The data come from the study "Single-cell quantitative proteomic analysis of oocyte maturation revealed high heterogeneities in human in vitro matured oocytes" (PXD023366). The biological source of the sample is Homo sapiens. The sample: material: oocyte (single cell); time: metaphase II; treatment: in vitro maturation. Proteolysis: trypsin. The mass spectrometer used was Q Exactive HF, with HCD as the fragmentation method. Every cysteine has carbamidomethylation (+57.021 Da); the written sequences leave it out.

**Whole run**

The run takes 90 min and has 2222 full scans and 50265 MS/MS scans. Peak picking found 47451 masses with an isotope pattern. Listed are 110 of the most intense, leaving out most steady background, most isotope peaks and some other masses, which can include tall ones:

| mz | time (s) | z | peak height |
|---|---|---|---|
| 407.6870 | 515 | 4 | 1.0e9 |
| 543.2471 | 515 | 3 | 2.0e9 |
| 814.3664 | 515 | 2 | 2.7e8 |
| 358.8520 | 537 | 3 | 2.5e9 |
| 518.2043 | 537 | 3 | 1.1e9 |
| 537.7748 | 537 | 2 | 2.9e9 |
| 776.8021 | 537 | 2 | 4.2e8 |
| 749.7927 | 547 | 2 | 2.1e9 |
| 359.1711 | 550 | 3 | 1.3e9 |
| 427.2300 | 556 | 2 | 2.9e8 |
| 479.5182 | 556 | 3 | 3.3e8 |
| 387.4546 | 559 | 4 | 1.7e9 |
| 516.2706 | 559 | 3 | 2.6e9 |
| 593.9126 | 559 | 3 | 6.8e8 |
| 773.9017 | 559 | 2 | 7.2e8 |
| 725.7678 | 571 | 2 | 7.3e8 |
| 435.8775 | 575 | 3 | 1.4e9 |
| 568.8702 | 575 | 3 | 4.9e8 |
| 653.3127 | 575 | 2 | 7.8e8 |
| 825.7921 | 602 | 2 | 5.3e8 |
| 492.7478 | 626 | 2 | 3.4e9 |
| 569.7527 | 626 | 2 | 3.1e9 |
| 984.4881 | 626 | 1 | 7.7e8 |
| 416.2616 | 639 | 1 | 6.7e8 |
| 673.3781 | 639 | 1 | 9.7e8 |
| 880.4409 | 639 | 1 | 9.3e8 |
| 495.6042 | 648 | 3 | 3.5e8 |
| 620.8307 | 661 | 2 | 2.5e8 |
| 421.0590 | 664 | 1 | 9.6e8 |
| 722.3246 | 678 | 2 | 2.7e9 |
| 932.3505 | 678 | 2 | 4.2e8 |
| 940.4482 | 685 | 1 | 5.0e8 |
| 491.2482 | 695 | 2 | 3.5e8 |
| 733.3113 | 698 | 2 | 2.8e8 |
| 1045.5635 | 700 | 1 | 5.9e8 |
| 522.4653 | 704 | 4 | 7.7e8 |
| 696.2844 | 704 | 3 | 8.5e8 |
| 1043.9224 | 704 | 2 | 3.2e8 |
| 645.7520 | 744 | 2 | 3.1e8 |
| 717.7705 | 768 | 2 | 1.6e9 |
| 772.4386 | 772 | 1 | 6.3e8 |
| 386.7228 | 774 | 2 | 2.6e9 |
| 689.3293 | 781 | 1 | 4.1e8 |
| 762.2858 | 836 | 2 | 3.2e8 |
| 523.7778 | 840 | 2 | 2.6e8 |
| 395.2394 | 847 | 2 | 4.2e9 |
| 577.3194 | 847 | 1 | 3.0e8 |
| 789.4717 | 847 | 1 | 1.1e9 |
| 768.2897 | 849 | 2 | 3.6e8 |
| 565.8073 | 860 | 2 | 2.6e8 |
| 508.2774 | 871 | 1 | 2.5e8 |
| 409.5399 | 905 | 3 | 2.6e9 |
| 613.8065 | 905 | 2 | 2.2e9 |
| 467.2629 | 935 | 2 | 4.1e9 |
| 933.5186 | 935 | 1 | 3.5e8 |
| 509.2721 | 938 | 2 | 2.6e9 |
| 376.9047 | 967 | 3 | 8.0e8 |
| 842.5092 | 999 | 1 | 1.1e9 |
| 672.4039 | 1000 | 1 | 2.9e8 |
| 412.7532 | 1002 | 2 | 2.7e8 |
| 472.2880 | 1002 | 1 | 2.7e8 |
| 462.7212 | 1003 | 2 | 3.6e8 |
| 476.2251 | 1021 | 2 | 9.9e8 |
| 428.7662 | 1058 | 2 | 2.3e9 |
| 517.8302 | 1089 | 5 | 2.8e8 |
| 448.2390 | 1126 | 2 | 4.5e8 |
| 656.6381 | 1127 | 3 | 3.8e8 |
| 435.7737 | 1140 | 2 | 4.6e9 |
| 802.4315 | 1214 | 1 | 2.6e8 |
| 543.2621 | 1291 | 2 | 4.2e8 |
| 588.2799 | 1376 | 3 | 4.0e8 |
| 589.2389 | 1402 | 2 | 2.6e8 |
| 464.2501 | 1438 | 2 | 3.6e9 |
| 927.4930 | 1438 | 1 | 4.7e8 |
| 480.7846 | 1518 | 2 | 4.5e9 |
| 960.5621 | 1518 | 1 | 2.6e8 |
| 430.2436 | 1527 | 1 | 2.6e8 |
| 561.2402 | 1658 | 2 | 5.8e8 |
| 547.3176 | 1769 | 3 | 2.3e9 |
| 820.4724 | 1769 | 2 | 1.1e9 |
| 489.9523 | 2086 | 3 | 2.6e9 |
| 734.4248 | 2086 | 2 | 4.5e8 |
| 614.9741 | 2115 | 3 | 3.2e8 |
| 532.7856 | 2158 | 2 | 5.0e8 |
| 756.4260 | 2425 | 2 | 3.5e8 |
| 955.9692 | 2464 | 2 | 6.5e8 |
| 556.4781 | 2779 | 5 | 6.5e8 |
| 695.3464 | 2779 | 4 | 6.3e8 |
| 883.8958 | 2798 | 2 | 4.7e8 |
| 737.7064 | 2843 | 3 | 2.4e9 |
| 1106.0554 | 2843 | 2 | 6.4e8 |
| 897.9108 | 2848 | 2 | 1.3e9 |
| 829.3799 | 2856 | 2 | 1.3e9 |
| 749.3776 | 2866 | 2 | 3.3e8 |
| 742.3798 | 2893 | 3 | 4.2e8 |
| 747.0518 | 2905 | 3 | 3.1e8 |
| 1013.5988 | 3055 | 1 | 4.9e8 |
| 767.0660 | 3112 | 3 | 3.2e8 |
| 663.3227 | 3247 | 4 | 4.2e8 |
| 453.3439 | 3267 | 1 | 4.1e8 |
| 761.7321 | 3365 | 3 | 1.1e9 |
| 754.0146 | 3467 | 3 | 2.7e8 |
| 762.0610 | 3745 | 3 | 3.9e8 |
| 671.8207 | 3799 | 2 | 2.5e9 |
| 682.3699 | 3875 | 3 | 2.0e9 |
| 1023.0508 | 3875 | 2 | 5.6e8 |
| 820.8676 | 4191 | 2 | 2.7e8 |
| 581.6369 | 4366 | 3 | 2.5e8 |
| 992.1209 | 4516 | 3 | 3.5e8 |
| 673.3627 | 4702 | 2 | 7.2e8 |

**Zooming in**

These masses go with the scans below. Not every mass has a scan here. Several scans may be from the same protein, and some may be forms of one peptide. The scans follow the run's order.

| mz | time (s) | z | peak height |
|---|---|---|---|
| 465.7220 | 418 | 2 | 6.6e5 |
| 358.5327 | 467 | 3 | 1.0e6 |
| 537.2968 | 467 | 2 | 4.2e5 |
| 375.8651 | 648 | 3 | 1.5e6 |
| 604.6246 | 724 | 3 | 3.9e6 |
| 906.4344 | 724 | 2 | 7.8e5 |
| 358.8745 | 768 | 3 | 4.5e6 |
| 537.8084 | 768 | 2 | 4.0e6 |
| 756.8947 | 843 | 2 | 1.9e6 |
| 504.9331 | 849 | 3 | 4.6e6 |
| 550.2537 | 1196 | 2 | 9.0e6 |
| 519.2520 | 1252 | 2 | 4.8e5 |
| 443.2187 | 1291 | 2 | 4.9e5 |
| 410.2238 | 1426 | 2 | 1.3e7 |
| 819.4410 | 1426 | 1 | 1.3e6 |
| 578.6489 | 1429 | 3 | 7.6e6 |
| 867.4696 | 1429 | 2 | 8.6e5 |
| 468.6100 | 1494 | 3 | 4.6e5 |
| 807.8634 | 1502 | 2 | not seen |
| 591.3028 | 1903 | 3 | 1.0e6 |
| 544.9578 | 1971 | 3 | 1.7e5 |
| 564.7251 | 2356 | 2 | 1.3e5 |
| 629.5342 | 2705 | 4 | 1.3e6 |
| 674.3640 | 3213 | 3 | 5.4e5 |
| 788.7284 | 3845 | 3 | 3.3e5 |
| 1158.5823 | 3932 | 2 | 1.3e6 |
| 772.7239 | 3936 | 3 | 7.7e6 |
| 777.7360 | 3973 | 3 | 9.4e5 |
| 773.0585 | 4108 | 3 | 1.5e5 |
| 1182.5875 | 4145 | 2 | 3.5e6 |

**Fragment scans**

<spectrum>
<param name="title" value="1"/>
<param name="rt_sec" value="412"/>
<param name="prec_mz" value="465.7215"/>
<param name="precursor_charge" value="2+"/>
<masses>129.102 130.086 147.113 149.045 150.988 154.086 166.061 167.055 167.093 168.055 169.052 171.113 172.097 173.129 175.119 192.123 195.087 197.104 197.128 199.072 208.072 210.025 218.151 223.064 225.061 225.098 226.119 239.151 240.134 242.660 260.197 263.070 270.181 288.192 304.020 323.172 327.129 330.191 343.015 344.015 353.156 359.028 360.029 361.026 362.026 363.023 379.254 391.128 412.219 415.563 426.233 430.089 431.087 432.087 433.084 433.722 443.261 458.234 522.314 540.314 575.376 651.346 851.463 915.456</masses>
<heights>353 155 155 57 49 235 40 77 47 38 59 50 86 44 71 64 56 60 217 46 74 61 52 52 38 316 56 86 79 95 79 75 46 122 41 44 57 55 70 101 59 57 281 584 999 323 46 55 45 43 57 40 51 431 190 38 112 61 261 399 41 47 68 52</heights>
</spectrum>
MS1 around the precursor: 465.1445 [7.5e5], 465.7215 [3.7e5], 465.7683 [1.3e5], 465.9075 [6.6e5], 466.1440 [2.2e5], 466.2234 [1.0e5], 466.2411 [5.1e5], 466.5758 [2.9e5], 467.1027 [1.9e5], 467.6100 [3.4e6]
First choice: M(+15.99)DQPPQAK (0.90)
Explained peaks: y5 = 540.314, y1-H2O = 129.102, y1 = 147.113, y1-NH3 = 130.086, y4 = 443.261, b2 = 263.070, y4-NH3 = 426.233, b3-CH4SO = 327.129, b3 = 391.128, y2 = 218.151, y6-NH3 = 651.346, b2-CH4SO = 199.072, prec-CH4SO 2+ = 433.722

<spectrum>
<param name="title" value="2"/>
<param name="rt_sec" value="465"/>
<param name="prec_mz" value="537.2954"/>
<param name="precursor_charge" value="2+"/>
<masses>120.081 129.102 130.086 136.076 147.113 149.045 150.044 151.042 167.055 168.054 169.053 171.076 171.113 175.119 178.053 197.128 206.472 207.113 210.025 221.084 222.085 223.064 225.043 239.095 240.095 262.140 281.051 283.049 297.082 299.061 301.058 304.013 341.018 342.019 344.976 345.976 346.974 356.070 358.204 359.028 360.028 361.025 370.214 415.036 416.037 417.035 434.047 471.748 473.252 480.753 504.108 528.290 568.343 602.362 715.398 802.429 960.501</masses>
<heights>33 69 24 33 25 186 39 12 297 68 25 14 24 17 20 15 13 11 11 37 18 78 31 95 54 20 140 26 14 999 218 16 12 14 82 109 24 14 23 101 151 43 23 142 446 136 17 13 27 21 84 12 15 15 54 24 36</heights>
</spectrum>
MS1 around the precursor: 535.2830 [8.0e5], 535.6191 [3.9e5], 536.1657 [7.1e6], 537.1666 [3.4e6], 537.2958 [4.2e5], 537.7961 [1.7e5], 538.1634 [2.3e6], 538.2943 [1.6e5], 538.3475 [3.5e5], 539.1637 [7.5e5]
First choice: IGTSPVKEDK (0.90)
Explained peaks: y1-H2O = 129.102, y6 = 715.398, y9 = 960.501, y1 = 147.113, y7 = 802.429, y1-NH3 = 130.086, b2 = 171.113, y6 2+ = 358.204, y9 2+ = 480.753, y2 = 262.140, y9-H2O 2+ = 471.748, prec-H2O 2+ = 528.290

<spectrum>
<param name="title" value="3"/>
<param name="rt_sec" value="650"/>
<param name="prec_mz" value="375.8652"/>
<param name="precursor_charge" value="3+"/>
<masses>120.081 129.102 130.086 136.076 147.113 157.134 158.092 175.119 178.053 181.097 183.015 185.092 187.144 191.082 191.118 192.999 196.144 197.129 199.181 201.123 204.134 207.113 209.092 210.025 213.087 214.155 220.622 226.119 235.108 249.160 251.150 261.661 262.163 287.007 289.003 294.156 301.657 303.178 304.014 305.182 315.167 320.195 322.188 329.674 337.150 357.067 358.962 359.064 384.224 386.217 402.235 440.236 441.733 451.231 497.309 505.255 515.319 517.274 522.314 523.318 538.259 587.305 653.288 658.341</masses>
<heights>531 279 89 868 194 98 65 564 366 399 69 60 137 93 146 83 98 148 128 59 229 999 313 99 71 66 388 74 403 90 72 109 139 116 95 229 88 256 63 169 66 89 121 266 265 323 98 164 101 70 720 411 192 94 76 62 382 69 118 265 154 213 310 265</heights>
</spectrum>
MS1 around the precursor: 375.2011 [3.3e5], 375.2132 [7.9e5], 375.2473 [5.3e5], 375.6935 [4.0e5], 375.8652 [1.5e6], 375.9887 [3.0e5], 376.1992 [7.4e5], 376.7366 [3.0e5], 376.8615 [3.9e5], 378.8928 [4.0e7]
First choice: EPQLAFHQR (0.99)
Explained peaks: y1 = 175.119, imm(F) = 120.081, y3 = 440.236, y3 2+ = 220.622, b2-H2O = 209.092, y5 2+ = 329.674, y5 = 658.341, b3-H2O = 337.150, y2 = 303.178, y4 2+ = 294.156, y4 = 587.305, y7-NH3 2+ = 441.733, y6 2+ = 386.217, y1-NH3 = 158.092

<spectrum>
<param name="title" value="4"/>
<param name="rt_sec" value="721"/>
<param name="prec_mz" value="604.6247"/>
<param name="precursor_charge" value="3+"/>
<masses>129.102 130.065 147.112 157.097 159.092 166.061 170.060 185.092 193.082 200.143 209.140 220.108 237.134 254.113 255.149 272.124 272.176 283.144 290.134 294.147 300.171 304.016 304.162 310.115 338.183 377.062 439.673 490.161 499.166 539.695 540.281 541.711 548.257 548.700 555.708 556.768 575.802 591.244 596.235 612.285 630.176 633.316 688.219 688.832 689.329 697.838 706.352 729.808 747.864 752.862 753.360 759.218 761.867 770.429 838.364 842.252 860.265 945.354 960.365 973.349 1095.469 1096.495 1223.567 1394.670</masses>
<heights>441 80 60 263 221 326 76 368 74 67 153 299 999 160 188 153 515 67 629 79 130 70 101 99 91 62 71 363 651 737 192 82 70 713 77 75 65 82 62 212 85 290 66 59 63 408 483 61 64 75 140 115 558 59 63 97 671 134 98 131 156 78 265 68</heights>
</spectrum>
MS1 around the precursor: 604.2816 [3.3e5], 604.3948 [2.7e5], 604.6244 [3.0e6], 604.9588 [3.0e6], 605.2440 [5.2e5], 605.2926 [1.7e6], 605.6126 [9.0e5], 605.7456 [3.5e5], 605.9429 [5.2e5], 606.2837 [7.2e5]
First choice: WLKGERPGPEDEQPSS (0.90)
Explained peaks: y3 = 290.134, b13 2+ = 761.867, a2 = 272.176, b12 2+ = 697.838, b11 2+ = 633.316, imm(W) = 159.092, y3-H2O = 272.124, b13-NH3 2+ = 753.360, b2 = 300.171, b13-H2O 2+ = 752.862, y2 = 193.082, b12 = 1394.670, b10 2+ = 575.802, b12-NH3 2+ = 689.329, b12-H2O 2+ = 688.832, b6 = 770.429

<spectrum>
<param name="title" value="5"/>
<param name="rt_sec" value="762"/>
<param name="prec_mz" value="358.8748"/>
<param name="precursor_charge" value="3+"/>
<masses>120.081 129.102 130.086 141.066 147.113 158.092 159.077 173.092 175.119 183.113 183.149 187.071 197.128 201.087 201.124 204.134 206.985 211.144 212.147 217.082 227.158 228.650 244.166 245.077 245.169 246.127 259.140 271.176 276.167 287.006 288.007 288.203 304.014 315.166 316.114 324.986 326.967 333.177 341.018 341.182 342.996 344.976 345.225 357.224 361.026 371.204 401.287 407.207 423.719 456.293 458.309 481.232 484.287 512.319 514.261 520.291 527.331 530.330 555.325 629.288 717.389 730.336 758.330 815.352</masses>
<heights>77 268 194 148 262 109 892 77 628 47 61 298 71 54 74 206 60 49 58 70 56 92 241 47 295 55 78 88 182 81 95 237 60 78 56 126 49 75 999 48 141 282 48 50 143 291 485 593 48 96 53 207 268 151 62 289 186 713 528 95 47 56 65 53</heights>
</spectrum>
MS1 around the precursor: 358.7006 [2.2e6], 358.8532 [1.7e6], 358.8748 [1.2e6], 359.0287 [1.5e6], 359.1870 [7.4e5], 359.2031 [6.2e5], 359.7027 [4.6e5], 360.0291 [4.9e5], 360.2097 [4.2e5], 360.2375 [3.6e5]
First choice: VRDIAIMTR (0.99)
Explained peaks: y1 = 175.119, y3 = 407.207, b5 = 555.325, b3 = 371.204, y4 = 520.291, b4 = 484.287, a5 = 527.331, y2 = 276.167, y1-NH3 = 158.092, a4 = 456.293, y2-NH3 = 259.140, b2-NH3 2+ = 120.081

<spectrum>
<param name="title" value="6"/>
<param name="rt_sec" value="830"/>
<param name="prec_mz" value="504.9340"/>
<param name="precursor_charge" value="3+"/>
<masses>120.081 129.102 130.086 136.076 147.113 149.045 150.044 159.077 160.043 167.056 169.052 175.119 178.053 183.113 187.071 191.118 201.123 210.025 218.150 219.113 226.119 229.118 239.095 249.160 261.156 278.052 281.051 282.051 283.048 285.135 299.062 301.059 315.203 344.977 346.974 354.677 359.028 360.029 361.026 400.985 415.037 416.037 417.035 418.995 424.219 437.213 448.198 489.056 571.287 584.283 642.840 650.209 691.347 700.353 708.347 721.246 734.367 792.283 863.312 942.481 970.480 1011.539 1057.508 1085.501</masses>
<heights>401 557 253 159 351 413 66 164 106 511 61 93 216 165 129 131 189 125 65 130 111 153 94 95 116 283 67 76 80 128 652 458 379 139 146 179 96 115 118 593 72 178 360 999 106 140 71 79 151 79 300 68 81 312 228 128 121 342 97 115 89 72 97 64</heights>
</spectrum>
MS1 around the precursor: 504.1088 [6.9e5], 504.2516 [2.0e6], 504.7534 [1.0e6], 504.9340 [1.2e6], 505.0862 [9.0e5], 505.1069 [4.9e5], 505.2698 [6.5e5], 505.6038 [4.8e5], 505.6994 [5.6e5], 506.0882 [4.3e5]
First choice: LDSSVPRPSCVPAK (0.90)
Explained peaks: y1-H2O = 129.102, y3 = 315.203, y1 = 147.113, y13 2+ = 700.353, y12 2+ = 642.840, y1-NH3 = 130.086, a2 = 201.123, b2 = 229.118, y13-H2O 2+ = 691.347, y9 = 1011.539, y2 = 218.150
Likely interfering peptide: DAIHFYNK (2+, m/z 504.25): b2 = 187.071, y2 = 261.156, y3 = 424.219, b4 = 437.213, y4 = 571.287, b5 = 584.283, y5 = 708.347

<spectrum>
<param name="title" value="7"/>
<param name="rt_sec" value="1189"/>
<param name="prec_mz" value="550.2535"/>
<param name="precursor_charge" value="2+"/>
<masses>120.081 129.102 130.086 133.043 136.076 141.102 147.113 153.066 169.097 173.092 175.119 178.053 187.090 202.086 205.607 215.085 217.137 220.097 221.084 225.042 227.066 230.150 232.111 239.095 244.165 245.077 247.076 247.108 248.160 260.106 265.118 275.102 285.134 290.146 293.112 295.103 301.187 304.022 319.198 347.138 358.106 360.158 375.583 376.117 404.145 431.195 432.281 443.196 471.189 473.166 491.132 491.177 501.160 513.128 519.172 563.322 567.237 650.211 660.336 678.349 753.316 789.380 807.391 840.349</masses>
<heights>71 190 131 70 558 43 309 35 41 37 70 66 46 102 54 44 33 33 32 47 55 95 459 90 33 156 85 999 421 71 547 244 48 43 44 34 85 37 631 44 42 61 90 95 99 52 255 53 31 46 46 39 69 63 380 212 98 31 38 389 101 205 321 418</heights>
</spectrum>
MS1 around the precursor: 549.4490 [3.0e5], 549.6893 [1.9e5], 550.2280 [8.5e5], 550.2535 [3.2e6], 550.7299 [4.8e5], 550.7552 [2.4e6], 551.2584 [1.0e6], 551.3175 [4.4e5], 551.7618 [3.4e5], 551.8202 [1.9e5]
First choice: EYEDMIATK (0.99)
Explained peaks: y3 = 319.198, imm(Y) = 136.076, a2 = 265.118, y2 = 248.160, y6 = 678.349, b4-H2O = 519.172, y7 = 807.391, y1 = 147.113, y4 = 432.281, b2-H2O = 275.102, y5 = 563.322, y7-H2O = 789.380, y1-H2O = 129.102, int ED = 245.077, y1-NH3 = 130.086, b3-H2O = 404.145, y2-H2O = 230.150, int EDM = 376.117, y3-H2O = 301.187, int DM = 247.076, int DMI = 360.158, int ED-H2O = 227.066, int DMIA = 431.195, b2 = 293.112, int EDM-H2O = 358.106, y6-H2O = 660.336, int AT = 173.092, b5-H2O = 650.211

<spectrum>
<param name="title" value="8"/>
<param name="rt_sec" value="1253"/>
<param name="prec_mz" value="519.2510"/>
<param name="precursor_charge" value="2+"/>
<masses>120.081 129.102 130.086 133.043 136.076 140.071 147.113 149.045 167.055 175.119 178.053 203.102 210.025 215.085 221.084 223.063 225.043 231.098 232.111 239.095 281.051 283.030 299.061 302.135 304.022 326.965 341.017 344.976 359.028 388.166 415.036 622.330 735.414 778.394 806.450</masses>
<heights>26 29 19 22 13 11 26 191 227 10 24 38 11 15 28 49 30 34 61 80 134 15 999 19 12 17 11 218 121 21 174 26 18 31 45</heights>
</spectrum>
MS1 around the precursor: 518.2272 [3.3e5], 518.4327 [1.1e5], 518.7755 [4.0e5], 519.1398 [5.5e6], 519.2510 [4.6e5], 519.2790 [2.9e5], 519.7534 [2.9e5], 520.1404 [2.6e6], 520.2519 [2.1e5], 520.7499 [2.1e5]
First choice: CVCNLMIK (0.90)
Explained peaks: a2 = 232.111, y6 = 778.394, y1-H2O = 129.102, y1 = 147.113, a1 = 133.043, y1-NH3 = 130.086

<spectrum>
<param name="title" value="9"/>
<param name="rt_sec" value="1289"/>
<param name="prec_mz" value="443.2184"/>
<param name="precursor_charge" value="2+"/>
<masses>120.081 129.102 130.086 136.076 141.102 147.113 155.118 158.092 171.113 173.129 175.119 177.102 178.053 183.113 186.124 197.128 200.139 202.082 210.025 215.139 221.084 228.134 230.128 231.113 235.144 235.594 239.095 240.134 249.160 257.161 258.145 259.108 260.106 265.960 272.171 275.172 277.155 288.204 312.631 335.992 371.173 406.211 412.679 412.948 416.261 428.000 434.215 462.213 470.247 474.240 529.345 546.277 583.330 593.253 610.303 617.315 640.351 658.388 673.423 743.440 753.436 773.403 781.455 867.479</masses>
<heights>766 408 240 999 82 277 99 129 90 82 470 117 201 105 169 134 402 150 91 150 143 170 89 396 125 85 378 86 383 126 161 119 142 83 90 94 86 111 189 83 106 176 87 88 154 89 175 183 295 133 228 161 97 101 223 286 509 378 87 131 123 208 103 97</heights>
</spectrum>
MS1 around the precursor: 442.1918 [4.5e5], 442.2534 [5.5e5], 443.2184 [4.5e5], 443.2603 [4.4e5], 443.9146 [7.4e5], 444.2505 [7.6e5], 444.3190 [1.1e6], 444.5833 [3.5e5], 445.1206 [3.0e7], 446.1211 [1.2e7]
First choice: QFGFMQK (0.98)
Explained peaks: imm(F) = 120.081, y1-H2O = 129.102, y1 = 147.113, y1-NH3 = 130.086, y5 = 610.303, b4-H2O = 462.213, y3 = 406.211, prec-H2O 2+ = 434.215, y2-NH3 = 258.145, y2-H2O = 257.161, b2-NH3 = 259.108, b5-H2O = 593.253, y2 = 275.172

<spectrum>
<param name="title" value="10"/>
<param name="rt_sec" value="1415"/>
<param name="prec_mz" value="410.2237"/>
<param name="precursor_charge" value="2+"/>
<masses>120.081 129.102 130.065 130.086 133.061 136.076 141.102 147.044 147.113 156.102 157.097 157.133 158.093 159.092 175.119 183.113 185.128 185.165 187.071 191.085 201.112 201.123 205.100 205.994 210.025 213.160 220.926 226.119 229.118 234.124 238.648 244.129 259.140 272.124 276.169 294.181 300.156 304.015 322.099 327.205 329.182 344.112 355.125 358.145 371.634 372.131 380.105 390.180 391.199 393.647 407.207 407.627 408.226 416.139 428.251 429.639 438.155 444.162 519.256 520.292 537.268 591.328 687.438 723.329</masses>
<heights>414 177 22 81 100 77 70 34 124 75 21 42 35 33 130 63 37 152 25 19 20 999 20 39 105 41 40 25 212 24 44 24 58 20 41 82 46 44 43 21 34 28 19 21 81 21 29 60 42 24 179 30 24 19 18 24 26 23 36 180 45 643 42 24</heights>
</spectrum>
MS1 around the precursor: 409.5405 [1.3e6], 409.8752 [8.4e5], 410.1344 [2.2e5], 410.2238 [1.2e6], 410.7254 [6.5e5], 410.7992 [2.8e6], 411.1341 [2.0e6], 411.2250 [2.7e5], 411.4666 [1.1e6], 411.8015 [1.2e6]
Relative to scan 5, the neutral mass is about 255.17 Da lighter. The peaks in common include scan 5's y1, y2, y3 and y4. Moved by the same mass: scan 5's b4 to 229.118 (b2 here), b5 to 300.156 (b3 here).
First choice: DIAIMTR (0.98)
Explained peaks: a2 = 201.123, y5 = 591.328, b2 = 229.118, y4 = 520.292, y3 = 407.207, y1 = 175.119, y3-NH3 = 390.180, y2-NH3 = 259.140, b3 = 300.156, int IA-CO = 157.133, y2 = 276.169, int IA = 185.128, y1-NH3 = 158.093
Likely interfering peptide: FKDLGEENFK (3+, m/z 409.54): y1 = 147.113, y2 = 294.181, b3 = 391.199, y3 = 408.226, y4 = 537.268, y6 = 723.329

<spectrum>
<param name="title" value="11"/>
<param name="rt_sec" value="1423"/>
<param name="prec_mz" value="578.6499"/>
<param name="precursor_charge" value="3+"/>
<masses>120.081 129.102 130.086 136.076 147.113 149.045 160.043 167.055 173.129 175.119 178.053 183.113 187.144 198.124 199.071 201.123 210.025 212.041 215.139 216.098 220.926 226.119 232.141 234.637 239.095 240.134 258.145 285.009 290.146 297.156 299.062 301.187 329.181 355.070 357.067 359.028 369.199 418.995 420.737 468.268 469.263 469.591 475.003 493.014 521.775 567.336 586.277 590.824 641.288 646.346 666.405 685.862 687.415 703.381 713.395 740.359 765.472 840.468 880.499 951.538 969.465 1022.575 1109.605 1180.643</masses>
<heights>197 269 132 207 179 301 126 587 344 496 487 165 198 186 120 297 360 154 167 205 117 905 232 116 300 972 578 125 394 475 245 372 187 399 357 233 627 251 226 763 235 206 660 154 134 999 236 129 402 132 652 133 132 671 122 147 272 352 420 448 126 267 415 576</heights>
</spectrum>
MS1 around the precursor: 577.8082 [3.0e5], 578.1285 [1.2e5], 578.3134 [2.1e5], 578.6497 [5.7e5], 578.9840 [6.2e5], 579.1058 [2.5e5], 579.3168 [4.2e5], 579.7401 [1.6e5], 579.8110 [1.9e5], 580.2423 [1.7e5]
First choice: LSGAPQASAADVVVVHGR (0.99)
Explained peaks: y5 = 567.336, b3-H2O = 240.134, int PQ = 226.119, y4 = 468.268, y14 2+ = 703.381, y6 = 666.405, y3 = 369.199, b3 = 258.145, y12 = 1180.643, y1 = 175.119, int APQ = 297.156, y9 = 951.538, y8 = 880.499, y11 = 1109.605, a4 = 301.187, a2 = 173.129, b2 = 201.123, y7 = 765.472, y10 = 1022.575, y2 = 232.141, int SGA = 216.098, b4 = 329.181, int PQ-CO = 198.124, b2-H2O = 183.113, y13-NH3 2+ = 646.346, y12 2+ = 590.824, b11 = 969.465, y4 2+ = 234.637

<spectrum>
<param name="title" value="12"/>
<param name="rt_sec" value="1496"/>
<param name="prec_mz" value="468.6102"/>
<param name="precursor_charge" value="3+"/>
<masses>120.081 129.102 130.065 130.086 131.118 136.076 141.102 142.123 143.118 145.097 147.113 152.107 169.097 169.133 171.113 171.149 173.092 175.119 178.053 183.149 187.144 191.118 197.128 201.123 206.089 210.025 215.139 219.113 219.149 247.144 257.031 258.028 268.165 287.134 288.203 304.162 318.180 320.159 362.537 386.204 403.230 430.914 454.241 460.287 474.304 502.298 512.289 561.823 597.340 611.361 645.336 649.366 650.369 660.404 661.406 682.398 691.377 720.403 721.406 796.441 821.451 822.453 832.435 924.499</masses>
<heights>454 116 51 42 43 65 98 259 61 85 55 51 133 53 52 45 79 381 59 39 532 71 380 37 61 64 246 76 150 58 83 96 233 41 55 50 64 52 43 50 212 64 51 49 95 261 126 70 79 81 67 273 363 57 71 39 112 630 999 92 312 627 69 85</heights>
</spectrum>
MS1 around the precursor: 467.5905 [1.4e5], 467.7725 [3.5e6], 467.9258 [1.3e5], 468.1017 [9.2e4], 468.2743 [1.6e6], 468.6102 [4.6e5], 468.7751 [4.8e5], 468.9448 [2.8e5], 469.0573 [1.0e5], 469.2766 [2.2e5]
First choice: LPAVVQNAHSLVR (0.90)
Explained peaks: y1 = 175.119, y9 2+ = 512.289, y4 = 474.304, y7 = 796.441, y8 = 924.499, y5 = 611.361, y11 2+ = 597.340, y10 2+ = 561.823, y12 3+ = 430.914, y8-NH3 2+ = 454.241, y6 = 682.398, a2 = 183.149

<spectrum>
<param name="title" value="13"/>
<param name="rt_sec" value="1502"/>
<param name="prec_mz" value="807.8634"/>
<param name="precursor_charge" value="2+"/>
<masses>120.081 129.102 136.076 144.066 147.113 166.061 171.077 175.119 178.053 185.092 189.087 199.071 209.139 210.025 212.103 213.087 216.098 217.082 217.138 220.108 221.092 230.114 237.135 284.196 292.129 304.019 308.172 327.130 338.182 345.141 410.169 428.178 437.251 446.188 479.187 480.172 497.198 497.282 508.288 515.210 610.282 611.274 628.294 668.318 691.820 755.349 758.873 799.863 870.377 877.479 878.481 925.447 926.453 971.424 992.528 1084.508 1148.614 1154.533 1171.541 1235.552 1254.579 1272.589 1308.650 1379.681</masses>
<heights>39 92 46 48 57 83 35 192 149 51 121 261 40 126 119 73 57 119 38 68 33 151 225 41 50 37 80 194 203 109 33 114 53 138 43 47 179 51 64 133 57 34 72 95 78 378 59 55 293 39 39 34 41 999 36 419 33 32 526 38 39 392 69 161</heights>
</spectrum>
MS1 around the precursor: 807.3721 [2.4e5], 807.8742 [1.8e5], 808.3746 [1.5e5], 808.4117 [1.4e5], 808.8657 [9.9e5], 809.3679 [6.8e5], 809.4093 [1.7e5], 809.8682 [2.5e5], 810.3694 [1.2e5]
First choice: unknown

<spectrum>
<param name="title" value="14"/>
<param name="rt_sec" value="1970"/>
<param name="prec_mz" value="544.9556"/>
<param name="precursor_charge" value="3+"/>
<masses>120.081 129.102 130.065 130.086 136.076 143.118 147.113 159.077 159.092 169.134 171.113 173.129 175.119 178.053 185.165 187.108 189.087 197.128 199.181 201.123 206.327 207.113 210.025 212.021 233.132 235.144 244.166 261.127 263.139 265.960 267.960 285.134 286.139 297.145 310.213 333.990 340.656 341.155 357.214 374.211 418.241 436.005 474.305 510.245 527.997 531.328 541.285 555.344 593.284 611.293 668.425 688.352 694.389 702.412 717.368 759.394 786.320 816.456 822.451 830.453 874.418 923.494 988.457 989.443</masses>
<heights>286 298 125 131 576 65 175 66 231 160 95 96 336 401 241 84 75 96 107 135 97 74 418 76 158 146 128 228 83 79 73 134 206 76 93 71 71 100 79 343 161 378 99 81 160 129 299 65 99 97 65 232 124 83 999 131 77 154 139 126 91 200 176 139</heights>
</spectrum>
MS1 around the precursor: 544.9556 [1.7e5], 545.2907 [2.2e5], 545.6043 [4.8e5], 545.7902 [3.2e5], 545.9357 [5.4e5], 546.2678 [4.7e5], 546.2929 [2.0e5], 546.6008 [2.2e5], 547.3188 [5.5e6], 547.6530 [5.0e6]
First choice: HFPQTVTGAYLSGVR (0.99)
Explained peaks: imm(Y) = 136.076, y7-H2O 2+ = 374.211, y1 = 175.119, imm(F) = 120.081, y9 = 923.494, y4 = 418.241, y8 = 822.451, b2 = 285.134, y5 = 531.328, y6 = 694.389, b5-H2O = 593.284, b5 = 611.293, b4 = 510.245, int LSGV = 357.214, b5-H2O 2+ = 297.145
Likely interfering peptide: LGDVYVNDAFGTAHR (3+, m/z 545.60): b2 = 171.113, b3 = 286.139, y5 = 541.285, y6 = 688.352, y7 = 759.394, y8 = 874.418, y9 = 988.457

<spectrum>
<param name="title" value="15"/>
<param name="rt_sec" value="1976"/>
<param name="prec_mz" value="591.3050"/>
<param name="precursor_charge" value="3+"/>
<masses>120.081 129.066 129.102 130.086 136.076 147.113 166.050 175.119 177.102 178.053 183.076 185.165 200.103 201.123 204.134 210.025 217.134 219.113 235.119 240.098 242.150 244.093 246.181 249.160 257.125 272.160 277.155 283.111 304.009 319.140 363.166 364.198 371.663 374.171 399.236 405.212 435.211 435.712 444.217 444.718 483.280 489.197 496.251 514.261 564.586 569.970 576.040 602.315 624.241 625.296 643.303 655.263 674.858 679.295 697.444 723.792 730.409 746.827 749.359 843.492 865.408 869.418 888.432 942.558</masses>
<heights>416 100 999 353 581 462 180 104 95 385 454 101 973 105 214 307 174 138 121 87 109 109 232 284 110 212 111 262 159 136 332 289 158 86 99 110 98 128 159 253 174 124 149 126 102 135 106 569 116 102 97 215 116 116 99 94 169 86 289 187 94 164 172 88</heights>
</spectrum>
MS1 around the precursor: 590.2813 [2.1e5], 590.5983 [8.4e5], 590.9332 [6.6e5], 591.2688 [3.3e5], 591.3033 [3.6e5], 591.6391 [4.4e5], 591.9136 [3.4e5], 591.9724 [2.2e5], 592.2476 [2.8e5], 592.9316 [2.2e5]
First choice: M(+15.99)YLNEYVLKPATEGK (0.99)
Explained peaks: y1-H2O = 129.102, imm(Y) = 136.076, y6 = 602.315, y1 = 147.113, y1-NH3 = 130.086, a2 = 283.111, y2 = 204.134, y8 = 843.492, y7 = 730.409, prec-CH4SO 3+ = 569.970, y12 2+ = 674.858, b7-CH4SO = 865.408, y9 = 942.558

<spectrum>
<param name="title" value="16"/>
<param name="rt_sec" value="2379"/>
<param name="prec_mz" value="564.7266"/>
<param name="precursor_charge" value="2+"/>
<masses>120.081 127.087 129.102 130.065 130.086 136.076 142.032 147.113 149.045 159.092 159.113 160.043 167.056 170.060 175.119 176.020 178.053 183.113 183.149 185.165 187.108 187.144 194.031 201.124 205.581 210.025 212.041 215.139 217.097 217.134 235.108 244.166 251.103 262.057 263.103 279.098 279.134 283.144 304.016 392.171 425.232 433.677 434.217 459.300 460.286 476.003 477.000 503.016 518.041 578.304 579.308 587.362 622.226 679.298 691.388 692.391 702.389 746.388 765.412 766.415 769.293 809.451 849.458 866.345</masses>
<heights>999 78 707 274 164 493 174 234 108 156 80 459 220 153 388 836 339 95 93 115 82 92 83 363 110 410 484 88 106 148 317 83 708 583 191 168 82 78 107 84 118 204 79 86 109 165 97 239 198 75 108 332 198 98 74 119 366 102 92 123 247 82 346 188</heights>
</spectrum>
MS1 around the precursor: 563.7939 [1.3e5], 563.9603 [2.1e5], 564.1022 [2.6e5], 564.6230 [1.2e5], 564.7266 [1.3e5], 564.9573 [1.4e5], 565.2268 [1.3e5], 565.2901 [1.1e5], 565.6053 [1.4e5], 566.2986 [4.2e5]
First choice: DFPFDDCGR (0.98)
Explained peaks: imm(F) = 120.081, y1 = 175.119, a2 = 235.108, y6 = 769.293, y7 2+ = 433.677, y5 = 622.226, b2 = 263.103, y7 = 866.345, y3 = 392.171

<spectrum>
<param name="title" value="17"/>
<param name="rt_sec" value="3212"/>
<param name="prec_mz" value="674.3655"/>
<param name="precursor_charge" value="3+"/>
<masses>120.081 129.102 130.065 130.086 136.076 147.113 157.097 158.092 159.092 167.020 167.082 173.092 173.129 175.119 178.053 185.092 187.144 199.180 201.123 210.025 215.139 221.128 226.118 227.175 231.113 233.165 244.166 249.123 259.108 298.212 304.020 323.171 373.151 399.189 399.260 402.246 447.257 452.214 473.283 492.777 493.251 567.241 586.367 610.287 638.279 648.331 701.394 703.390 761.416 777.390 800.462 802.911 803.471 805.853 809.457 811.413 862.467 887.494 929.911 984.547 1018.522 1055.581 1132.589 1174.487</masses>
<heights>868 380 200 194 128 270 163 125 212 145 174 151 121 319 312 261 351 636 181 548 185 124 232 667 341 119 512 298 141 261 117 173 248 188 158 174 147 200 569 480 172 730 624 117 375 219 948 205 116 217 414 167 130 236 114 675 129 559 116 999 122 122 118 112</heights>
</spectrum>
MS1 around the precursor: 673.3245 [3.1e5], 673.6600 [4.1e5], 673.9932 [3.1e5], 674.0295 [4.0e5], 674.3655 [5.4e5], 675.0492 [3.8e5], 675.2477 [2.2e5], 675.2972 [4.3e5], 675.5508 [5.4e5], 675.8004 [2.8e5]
First choice: none found

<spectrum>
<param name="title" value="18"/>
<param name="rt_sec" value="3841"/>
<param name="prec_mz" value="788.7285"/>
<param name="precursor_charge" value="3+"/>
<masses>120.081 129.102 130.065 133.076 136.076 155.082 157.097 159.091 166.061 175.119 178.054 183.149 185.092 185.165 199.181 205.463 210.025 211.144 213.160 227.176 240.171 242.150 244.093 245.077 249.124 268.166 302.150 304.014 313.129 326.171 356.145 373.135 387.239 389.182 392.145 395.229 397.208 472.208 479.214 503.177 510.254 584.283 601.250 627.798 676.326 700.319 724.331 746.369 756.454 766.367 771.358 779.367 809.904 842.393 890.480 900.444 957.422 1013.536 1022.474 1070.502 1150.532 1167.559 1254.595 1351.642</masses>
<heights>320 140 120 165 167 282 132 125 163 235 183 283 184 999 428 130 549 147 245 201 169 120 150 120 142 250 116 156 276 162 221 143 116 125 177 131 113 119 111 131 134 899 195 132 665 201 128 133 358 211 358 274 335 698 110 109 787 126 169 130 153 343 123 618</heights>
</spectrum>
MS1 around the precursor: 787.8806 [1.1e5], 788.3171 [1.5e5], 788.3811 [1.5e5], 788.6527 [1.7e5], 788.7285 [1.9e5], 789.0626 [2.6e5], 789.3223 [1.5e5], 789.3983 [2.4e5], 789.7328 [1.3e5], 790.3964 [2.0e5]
First choice: LLQDEFPGIPSPLDAAVECHR (0.99)
Explained peaks: y10 2+ = 584.283, y8 = 957.422, y7 = 842.393, y12 2+ = 676.326, y12 = 1351.642, a2 = 199.181, y6 = 771.358, y10 = 1167.559, y15 2+ = 809.904, imm(F) = 120.081, int IP-CO = 183.149, int PG = 155.082, int PGI = 268.166, y1 = 175.119, b2 = 227.176, y5 = 700.319, y4 = 601.250, int PS = 185.092, int DEF = 392.145, int PLD = 326.171, y10-NH3 = 1150.532, int QD = 244.093, int IP = 211.144, int QDE = 373.135, int PSPLD = 510.254, b6 = 746.369, int PS-CO = 157.097, y11 2+ = 627.798, int IPSP = 395.229, y9 = 1070.502, b9 = 1013.536, y11 = 1254.595, int DE = 245.077, int LQ = 242.150, y3 = 472.208, int FPG = 302.150, int PLDA = 397.208, y8 2+ = 479.214, b8 = 900.444

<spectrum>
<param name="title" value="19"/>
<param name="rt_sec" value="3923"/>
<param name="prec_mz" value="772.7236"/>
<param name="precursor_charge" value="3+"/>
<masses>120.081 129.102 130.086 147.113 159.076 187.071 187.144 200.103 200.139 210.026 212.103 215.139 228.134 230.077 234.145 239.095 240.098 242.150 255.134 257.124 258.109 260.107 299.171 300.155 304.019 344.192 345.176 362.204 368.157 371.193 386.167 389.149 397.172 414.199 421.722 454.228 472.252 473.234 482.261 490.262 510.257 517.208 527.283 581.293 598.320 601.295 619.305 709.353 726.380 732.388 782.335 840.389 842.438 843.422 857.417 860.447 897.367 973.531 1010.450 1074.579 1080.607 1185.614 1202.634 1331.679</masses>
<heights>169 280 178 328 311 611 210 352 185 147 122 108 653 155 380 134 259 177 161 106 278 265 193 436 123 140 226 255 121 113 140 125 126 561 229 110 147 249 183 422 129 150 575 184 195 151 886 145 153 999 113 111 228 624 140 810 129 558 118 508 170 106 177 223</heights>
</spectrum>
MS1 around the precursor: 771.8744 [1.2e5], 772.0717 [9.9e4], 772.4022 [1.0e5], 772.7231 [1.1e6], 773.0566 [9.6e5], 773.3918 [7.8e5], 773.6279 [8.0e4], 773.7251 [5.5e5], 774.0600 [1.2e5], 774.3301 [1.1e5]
First choice: DALNLAQMQEQTLQLEQQSK (0.99)
Explained peaks: y6 = 732.388, y5 = 619.305, y7 = 860.447, int LN = 228.134, y7-NH3 = 843.422, b2 = 187.071, b5 = 527.283, b4 = 414.199, y8 = 973.531, y9 = 1074.579, b3 = 300.155, y4 = 490.262, y2 = 234.145, int AQ = 200.103, y1 = 147.113, a2 = 159.076, y1-H2O = 129.102, int QE = 258.109, int QM = 260.107, int QE-H2O = 240.098, y3 = 362.204, y4-NH3 = 473.234, y7-H2O 2+ = 421.722, y7-H2O = 842.438, y3-NH3 = 345.176, y11 = 1331.679, int TL-CO = 187.144, b6 = 598.320, int ALN = 299.171, int LN-CO = 200.139, b6-NH3 = 581.293, y1-NH3 = 130.086, y10 = 1202.634, int LQ = 242.150, b7 = 726.380, y5-H2O = 601.295, int QMQE = 517.208, y4-H2O = 472.252, b7-NH3 = 709.353, y3-H2O = 344.192, int QEQ = 386.167, b8 = 857.417, b5-NH3 = 510.257, b4-NH3 = 397.172, int MQE = 389.149, int QEQ-H2O = 368.157, int QLE = 371.193, b8-NH3 = 840.389, int TL = 215.139, int QQ = 257.124, y10-NH3 = 1185.614

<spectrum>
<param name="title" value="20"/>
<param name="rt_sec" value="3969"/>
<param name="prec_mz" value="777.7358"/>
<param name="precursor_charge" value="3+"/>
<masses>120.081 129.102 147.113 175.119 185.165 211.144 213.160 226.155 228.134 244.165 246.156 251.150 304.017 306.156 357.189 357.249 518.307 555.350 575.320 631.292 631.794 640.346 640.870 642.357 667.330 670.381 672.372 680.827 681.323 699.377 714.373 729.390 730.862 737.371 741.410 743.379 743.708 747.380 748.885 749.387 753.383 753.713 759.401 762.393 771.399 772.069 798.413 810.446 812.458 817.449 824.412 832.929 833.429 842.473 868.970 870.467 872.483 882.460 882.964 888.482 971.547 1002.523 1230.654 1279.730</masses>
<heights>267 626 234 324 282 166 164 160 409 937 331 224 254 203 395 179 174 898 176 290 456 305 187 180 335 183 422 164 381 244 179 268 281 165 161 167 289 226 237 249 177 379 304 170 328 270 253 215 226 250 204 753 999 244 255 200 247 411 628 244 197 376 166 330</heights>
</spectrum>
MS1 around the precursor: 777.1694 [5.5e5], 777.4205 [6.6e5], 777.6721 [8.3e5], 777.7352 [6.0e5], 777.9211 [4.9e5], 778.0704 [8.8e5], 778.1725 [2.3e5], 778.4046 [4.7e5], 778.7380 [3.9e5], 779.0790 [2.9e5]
First choice: LLSRPQDVLEGVVLSPSLEAR with an iron(III) ion in place of three protons (+52.911 Da) (unlocalised) (0.40); else other (0.60)
Explained peaks: y6 = 672.372, y3-H2O = 357.189, y2 = 246.156, y1 = 175.119, y7 = 759.401, b11 2+ = 631.292, prec-NH3 3+ = 772.069, y8 = 872.483, b7 = 810.446, y9 = 971.547, y5 = 575.320, b12 2+ = 680.827

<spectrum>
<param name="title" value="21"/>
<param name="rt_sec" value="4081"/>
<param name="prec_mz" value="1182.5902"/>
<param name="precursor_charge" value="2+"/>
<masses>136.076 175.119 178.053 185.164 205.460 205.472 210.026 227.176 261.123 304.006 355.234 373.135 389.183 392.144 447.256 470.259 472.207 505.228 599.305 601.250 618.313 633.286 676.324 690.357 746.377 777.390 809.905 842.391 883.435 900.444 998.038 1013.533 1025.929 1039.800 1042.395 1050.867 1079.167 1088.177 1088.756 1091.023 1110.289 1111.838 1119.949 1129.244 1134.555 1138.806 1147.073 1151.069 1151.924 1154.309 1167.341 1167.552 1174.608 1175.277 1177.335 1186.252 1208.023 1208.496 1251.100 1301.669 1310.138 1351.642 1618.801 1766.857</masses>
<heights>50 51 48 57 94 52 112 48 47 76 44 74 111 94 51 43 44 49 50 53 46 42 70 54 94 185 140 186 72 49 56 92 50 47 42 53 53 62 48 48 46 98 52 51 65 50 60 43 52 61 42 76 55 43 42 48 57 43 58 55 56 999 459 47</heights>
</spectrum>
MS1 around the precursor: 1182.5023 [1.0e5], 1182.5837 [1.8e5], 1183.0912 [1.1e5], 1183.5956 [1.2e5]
The same neutral mass as scan 18, in a different charge state, but 4 min later. The peaks in common include that scan's y1, y3, y4, y7, y10, y12, y12 2+ and y15 2+.
First choice: LLQDEFPGIPSPLDAAVECHR (0.99)
Explained peaks: y12 = 1351.642, y15 = 1618.801, y7 = 842.391, y15 2+ = 809.905, b6 = 746.377, int DEF = 392.144, b9 = 1013.533, y10 = 1167.552, int QDE = 373.135, y16 2+ = 883.435, y12 2+ = 676.324, y4 = 601.250, y1 = 175.119, b5 = 599.305, b8 = 900.444, b2 = 227.176, y3 = 472.207, b3 = 355.234, b4 = 470.259

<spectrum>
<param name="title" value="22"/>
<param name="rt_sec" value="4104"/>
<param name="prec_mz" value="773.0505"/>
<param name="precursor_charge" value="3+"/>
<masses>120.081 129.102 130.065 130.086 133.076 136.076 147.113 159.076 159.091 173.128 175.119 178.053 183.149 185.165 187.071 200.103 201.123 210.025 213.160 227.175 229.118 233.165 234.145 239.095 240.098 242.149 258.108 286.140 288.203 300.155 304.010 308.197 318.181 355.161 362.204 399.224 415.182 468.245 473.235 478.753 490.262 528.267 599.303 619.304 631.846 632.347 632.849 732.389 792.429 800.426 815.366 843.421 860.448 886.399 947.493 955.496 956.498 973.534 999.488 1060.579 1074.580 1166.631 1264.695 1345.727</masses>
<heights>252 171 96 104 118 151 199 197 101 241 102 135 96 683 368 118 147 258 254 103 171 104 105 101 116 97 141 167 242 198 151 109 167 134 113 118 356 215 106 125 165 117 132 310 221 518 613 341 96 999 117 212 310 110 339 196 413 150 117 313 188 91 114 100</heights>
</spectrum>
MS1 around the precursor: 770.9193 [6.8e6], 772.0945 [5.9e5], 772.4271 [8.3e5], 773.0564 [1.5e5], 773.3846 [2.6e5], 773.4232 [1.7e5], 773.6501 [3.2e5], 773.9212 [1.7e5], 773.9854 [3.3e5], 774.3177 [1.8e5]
Compared with scan 19, the neutral mass is about 0.98 Da heavier. Shared peaks include scan 19's y2, y3, y4, y5, y6, y7, y8 and y9. Moved by the same mass: that scan's b4 to 415.182, b5 to 528.267, b6 to 599.303.
First choice: DALN(+0.98)LAQMQEQTLQLEQQSK (0.99)
Explained peaks: y8-NH3 = 956.498, b2 = 187.071, b4 = 415.182, y6 = 732.389, y5 = 619.304, y7 = 860.448, y7-NH3 = 843.421, y1 = 147.113, b3 = 300.155, a2 = 159.076, y9 = 1074.580, y1-H2O = 129.102, y4 = 490.262, y8 = 973.534, b6 = 599.303, y8-NH3 2+ = 478.753, b5 = 528.267, y3 = 362.204, y4-NH3 = 473.235, y2 = 234.145, y1-NH3 = 130.086

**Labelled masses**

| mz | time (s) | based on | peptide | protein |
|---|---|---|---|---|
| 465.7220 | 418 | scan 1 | M(+15.99)DQPPQAK | HSPA4 |
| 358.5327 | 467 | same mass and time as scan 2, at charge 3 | IGTSPVKEDK | ITPR1 |
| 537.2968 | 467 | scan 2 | IGTSPVKEDK | ITPR1 |
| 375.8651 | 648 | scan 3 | EPQLAFHQR | PSMD3 |
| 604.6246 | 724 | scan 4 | WLKGERPGPEDEQPSS | ATAD3C |
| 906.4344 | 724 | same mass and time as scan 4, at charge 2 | WLKGERPGPEDEQPSS | ATAD3C |
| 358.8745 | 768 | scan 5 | VRDIAIMTR | ATAD3C |
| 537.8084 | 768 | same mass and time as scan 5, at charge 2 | VRDIAIMTR | ATAD3C |
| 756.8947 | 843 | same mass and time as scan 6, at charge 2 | LDSSVPRPSCVPAK | GDF9 |
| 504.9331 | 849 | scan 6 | LDSSVPRPSCVPAK | GDF9 |
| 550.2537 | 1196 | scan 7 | EYEDMIATK | GDF9 |
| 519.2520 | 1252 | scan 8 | CVCNLMIK | GDF9 |
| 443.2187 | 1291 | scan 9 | QFGFMQK | ITPR1 |
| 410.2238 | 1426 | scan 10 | DIAIMTR | ATAD3C |
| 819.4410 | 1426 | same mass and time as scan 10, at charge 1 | DIAIMTR | ATAD3C |
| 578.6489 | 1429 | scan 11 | LSGAPQASAADVVVVHGR | ACAA1 |
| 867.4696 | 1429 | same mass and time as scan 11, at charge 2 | LSGAPQASAADVVVVHGR | ACAA1 |
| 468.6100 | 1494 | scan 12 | LPAVVQNAHSLVR | FCSK |
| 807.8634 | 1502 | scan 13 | unknown | - |
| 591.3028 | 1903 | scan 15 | M(+15.99)YLNEYVLKPATEGK | ATAD3C |
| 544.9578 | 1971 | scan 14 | HFPQTVTGAYLSGVR | KDM1B |
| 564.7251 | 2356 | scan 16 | DFPFDDCGR | FCSK |
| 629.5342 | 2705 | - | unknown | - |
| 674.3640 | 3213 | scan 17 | unknown | - |
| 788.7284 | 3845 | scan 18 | LLQDEFPGIPSPLDAAVECHR | HPX |
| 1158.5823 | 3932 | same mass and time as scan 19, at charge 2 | DALNLAQMQEQTLQLEQQSK | ATAD3C (or a close relative) |
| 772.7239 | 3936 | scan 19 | DALNLAQMQEQTLQLEQQSK | ATAD3C (or a close relative) |
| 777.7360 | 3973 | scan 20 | LLSRPQDVLEGVVLSPSLEAR plus an iron(III) ion in place of three protons (+52.911 Da), site not determined (only a guess) | ATAD3C (or a close relative), if the peptide is right |
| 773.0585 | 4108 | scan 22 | DALN(+0.98)LAQMQEQTLQLEQQSK | ATAD3C (or a close relative) |
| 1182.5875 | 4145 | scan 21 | LLQDEFPGIPSPLDAAVECHR | HPX |

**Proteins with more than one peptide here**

- Scans 2 and 9: 2 peptides of Inositol 1,4,5-trisphosphate-gated calcium channel ITPR1 (ITPR1, Q14643). These scans cover residues 418-427 and 577-583 of its 2758 residues.
- Scans 4, 5, 10, 15, 19 and 22: 5 peptides of ATPase family AAA domain-containing protein 3C (ATAD3C, Q5T2N8). These scans cover residues 4-23, 153-161, 312-326 and 396-411 of its 411 residues. 1 of the peptides could also come from a close relative. Scan 20 may belong here too.
- Scans 6, 7 and 8: 3 peptides of Growth/differentiation factor 9 (GDF9, O60383). These scans cover residues 174-181, 410-423 and 442-450 of its 454 residues.
- Scans 12 and 16: 2 peptides of L-fucose kinase (FCSK, Q8N0W3). These scans cover residues 98-106 and 953-965 of its 1084 residues.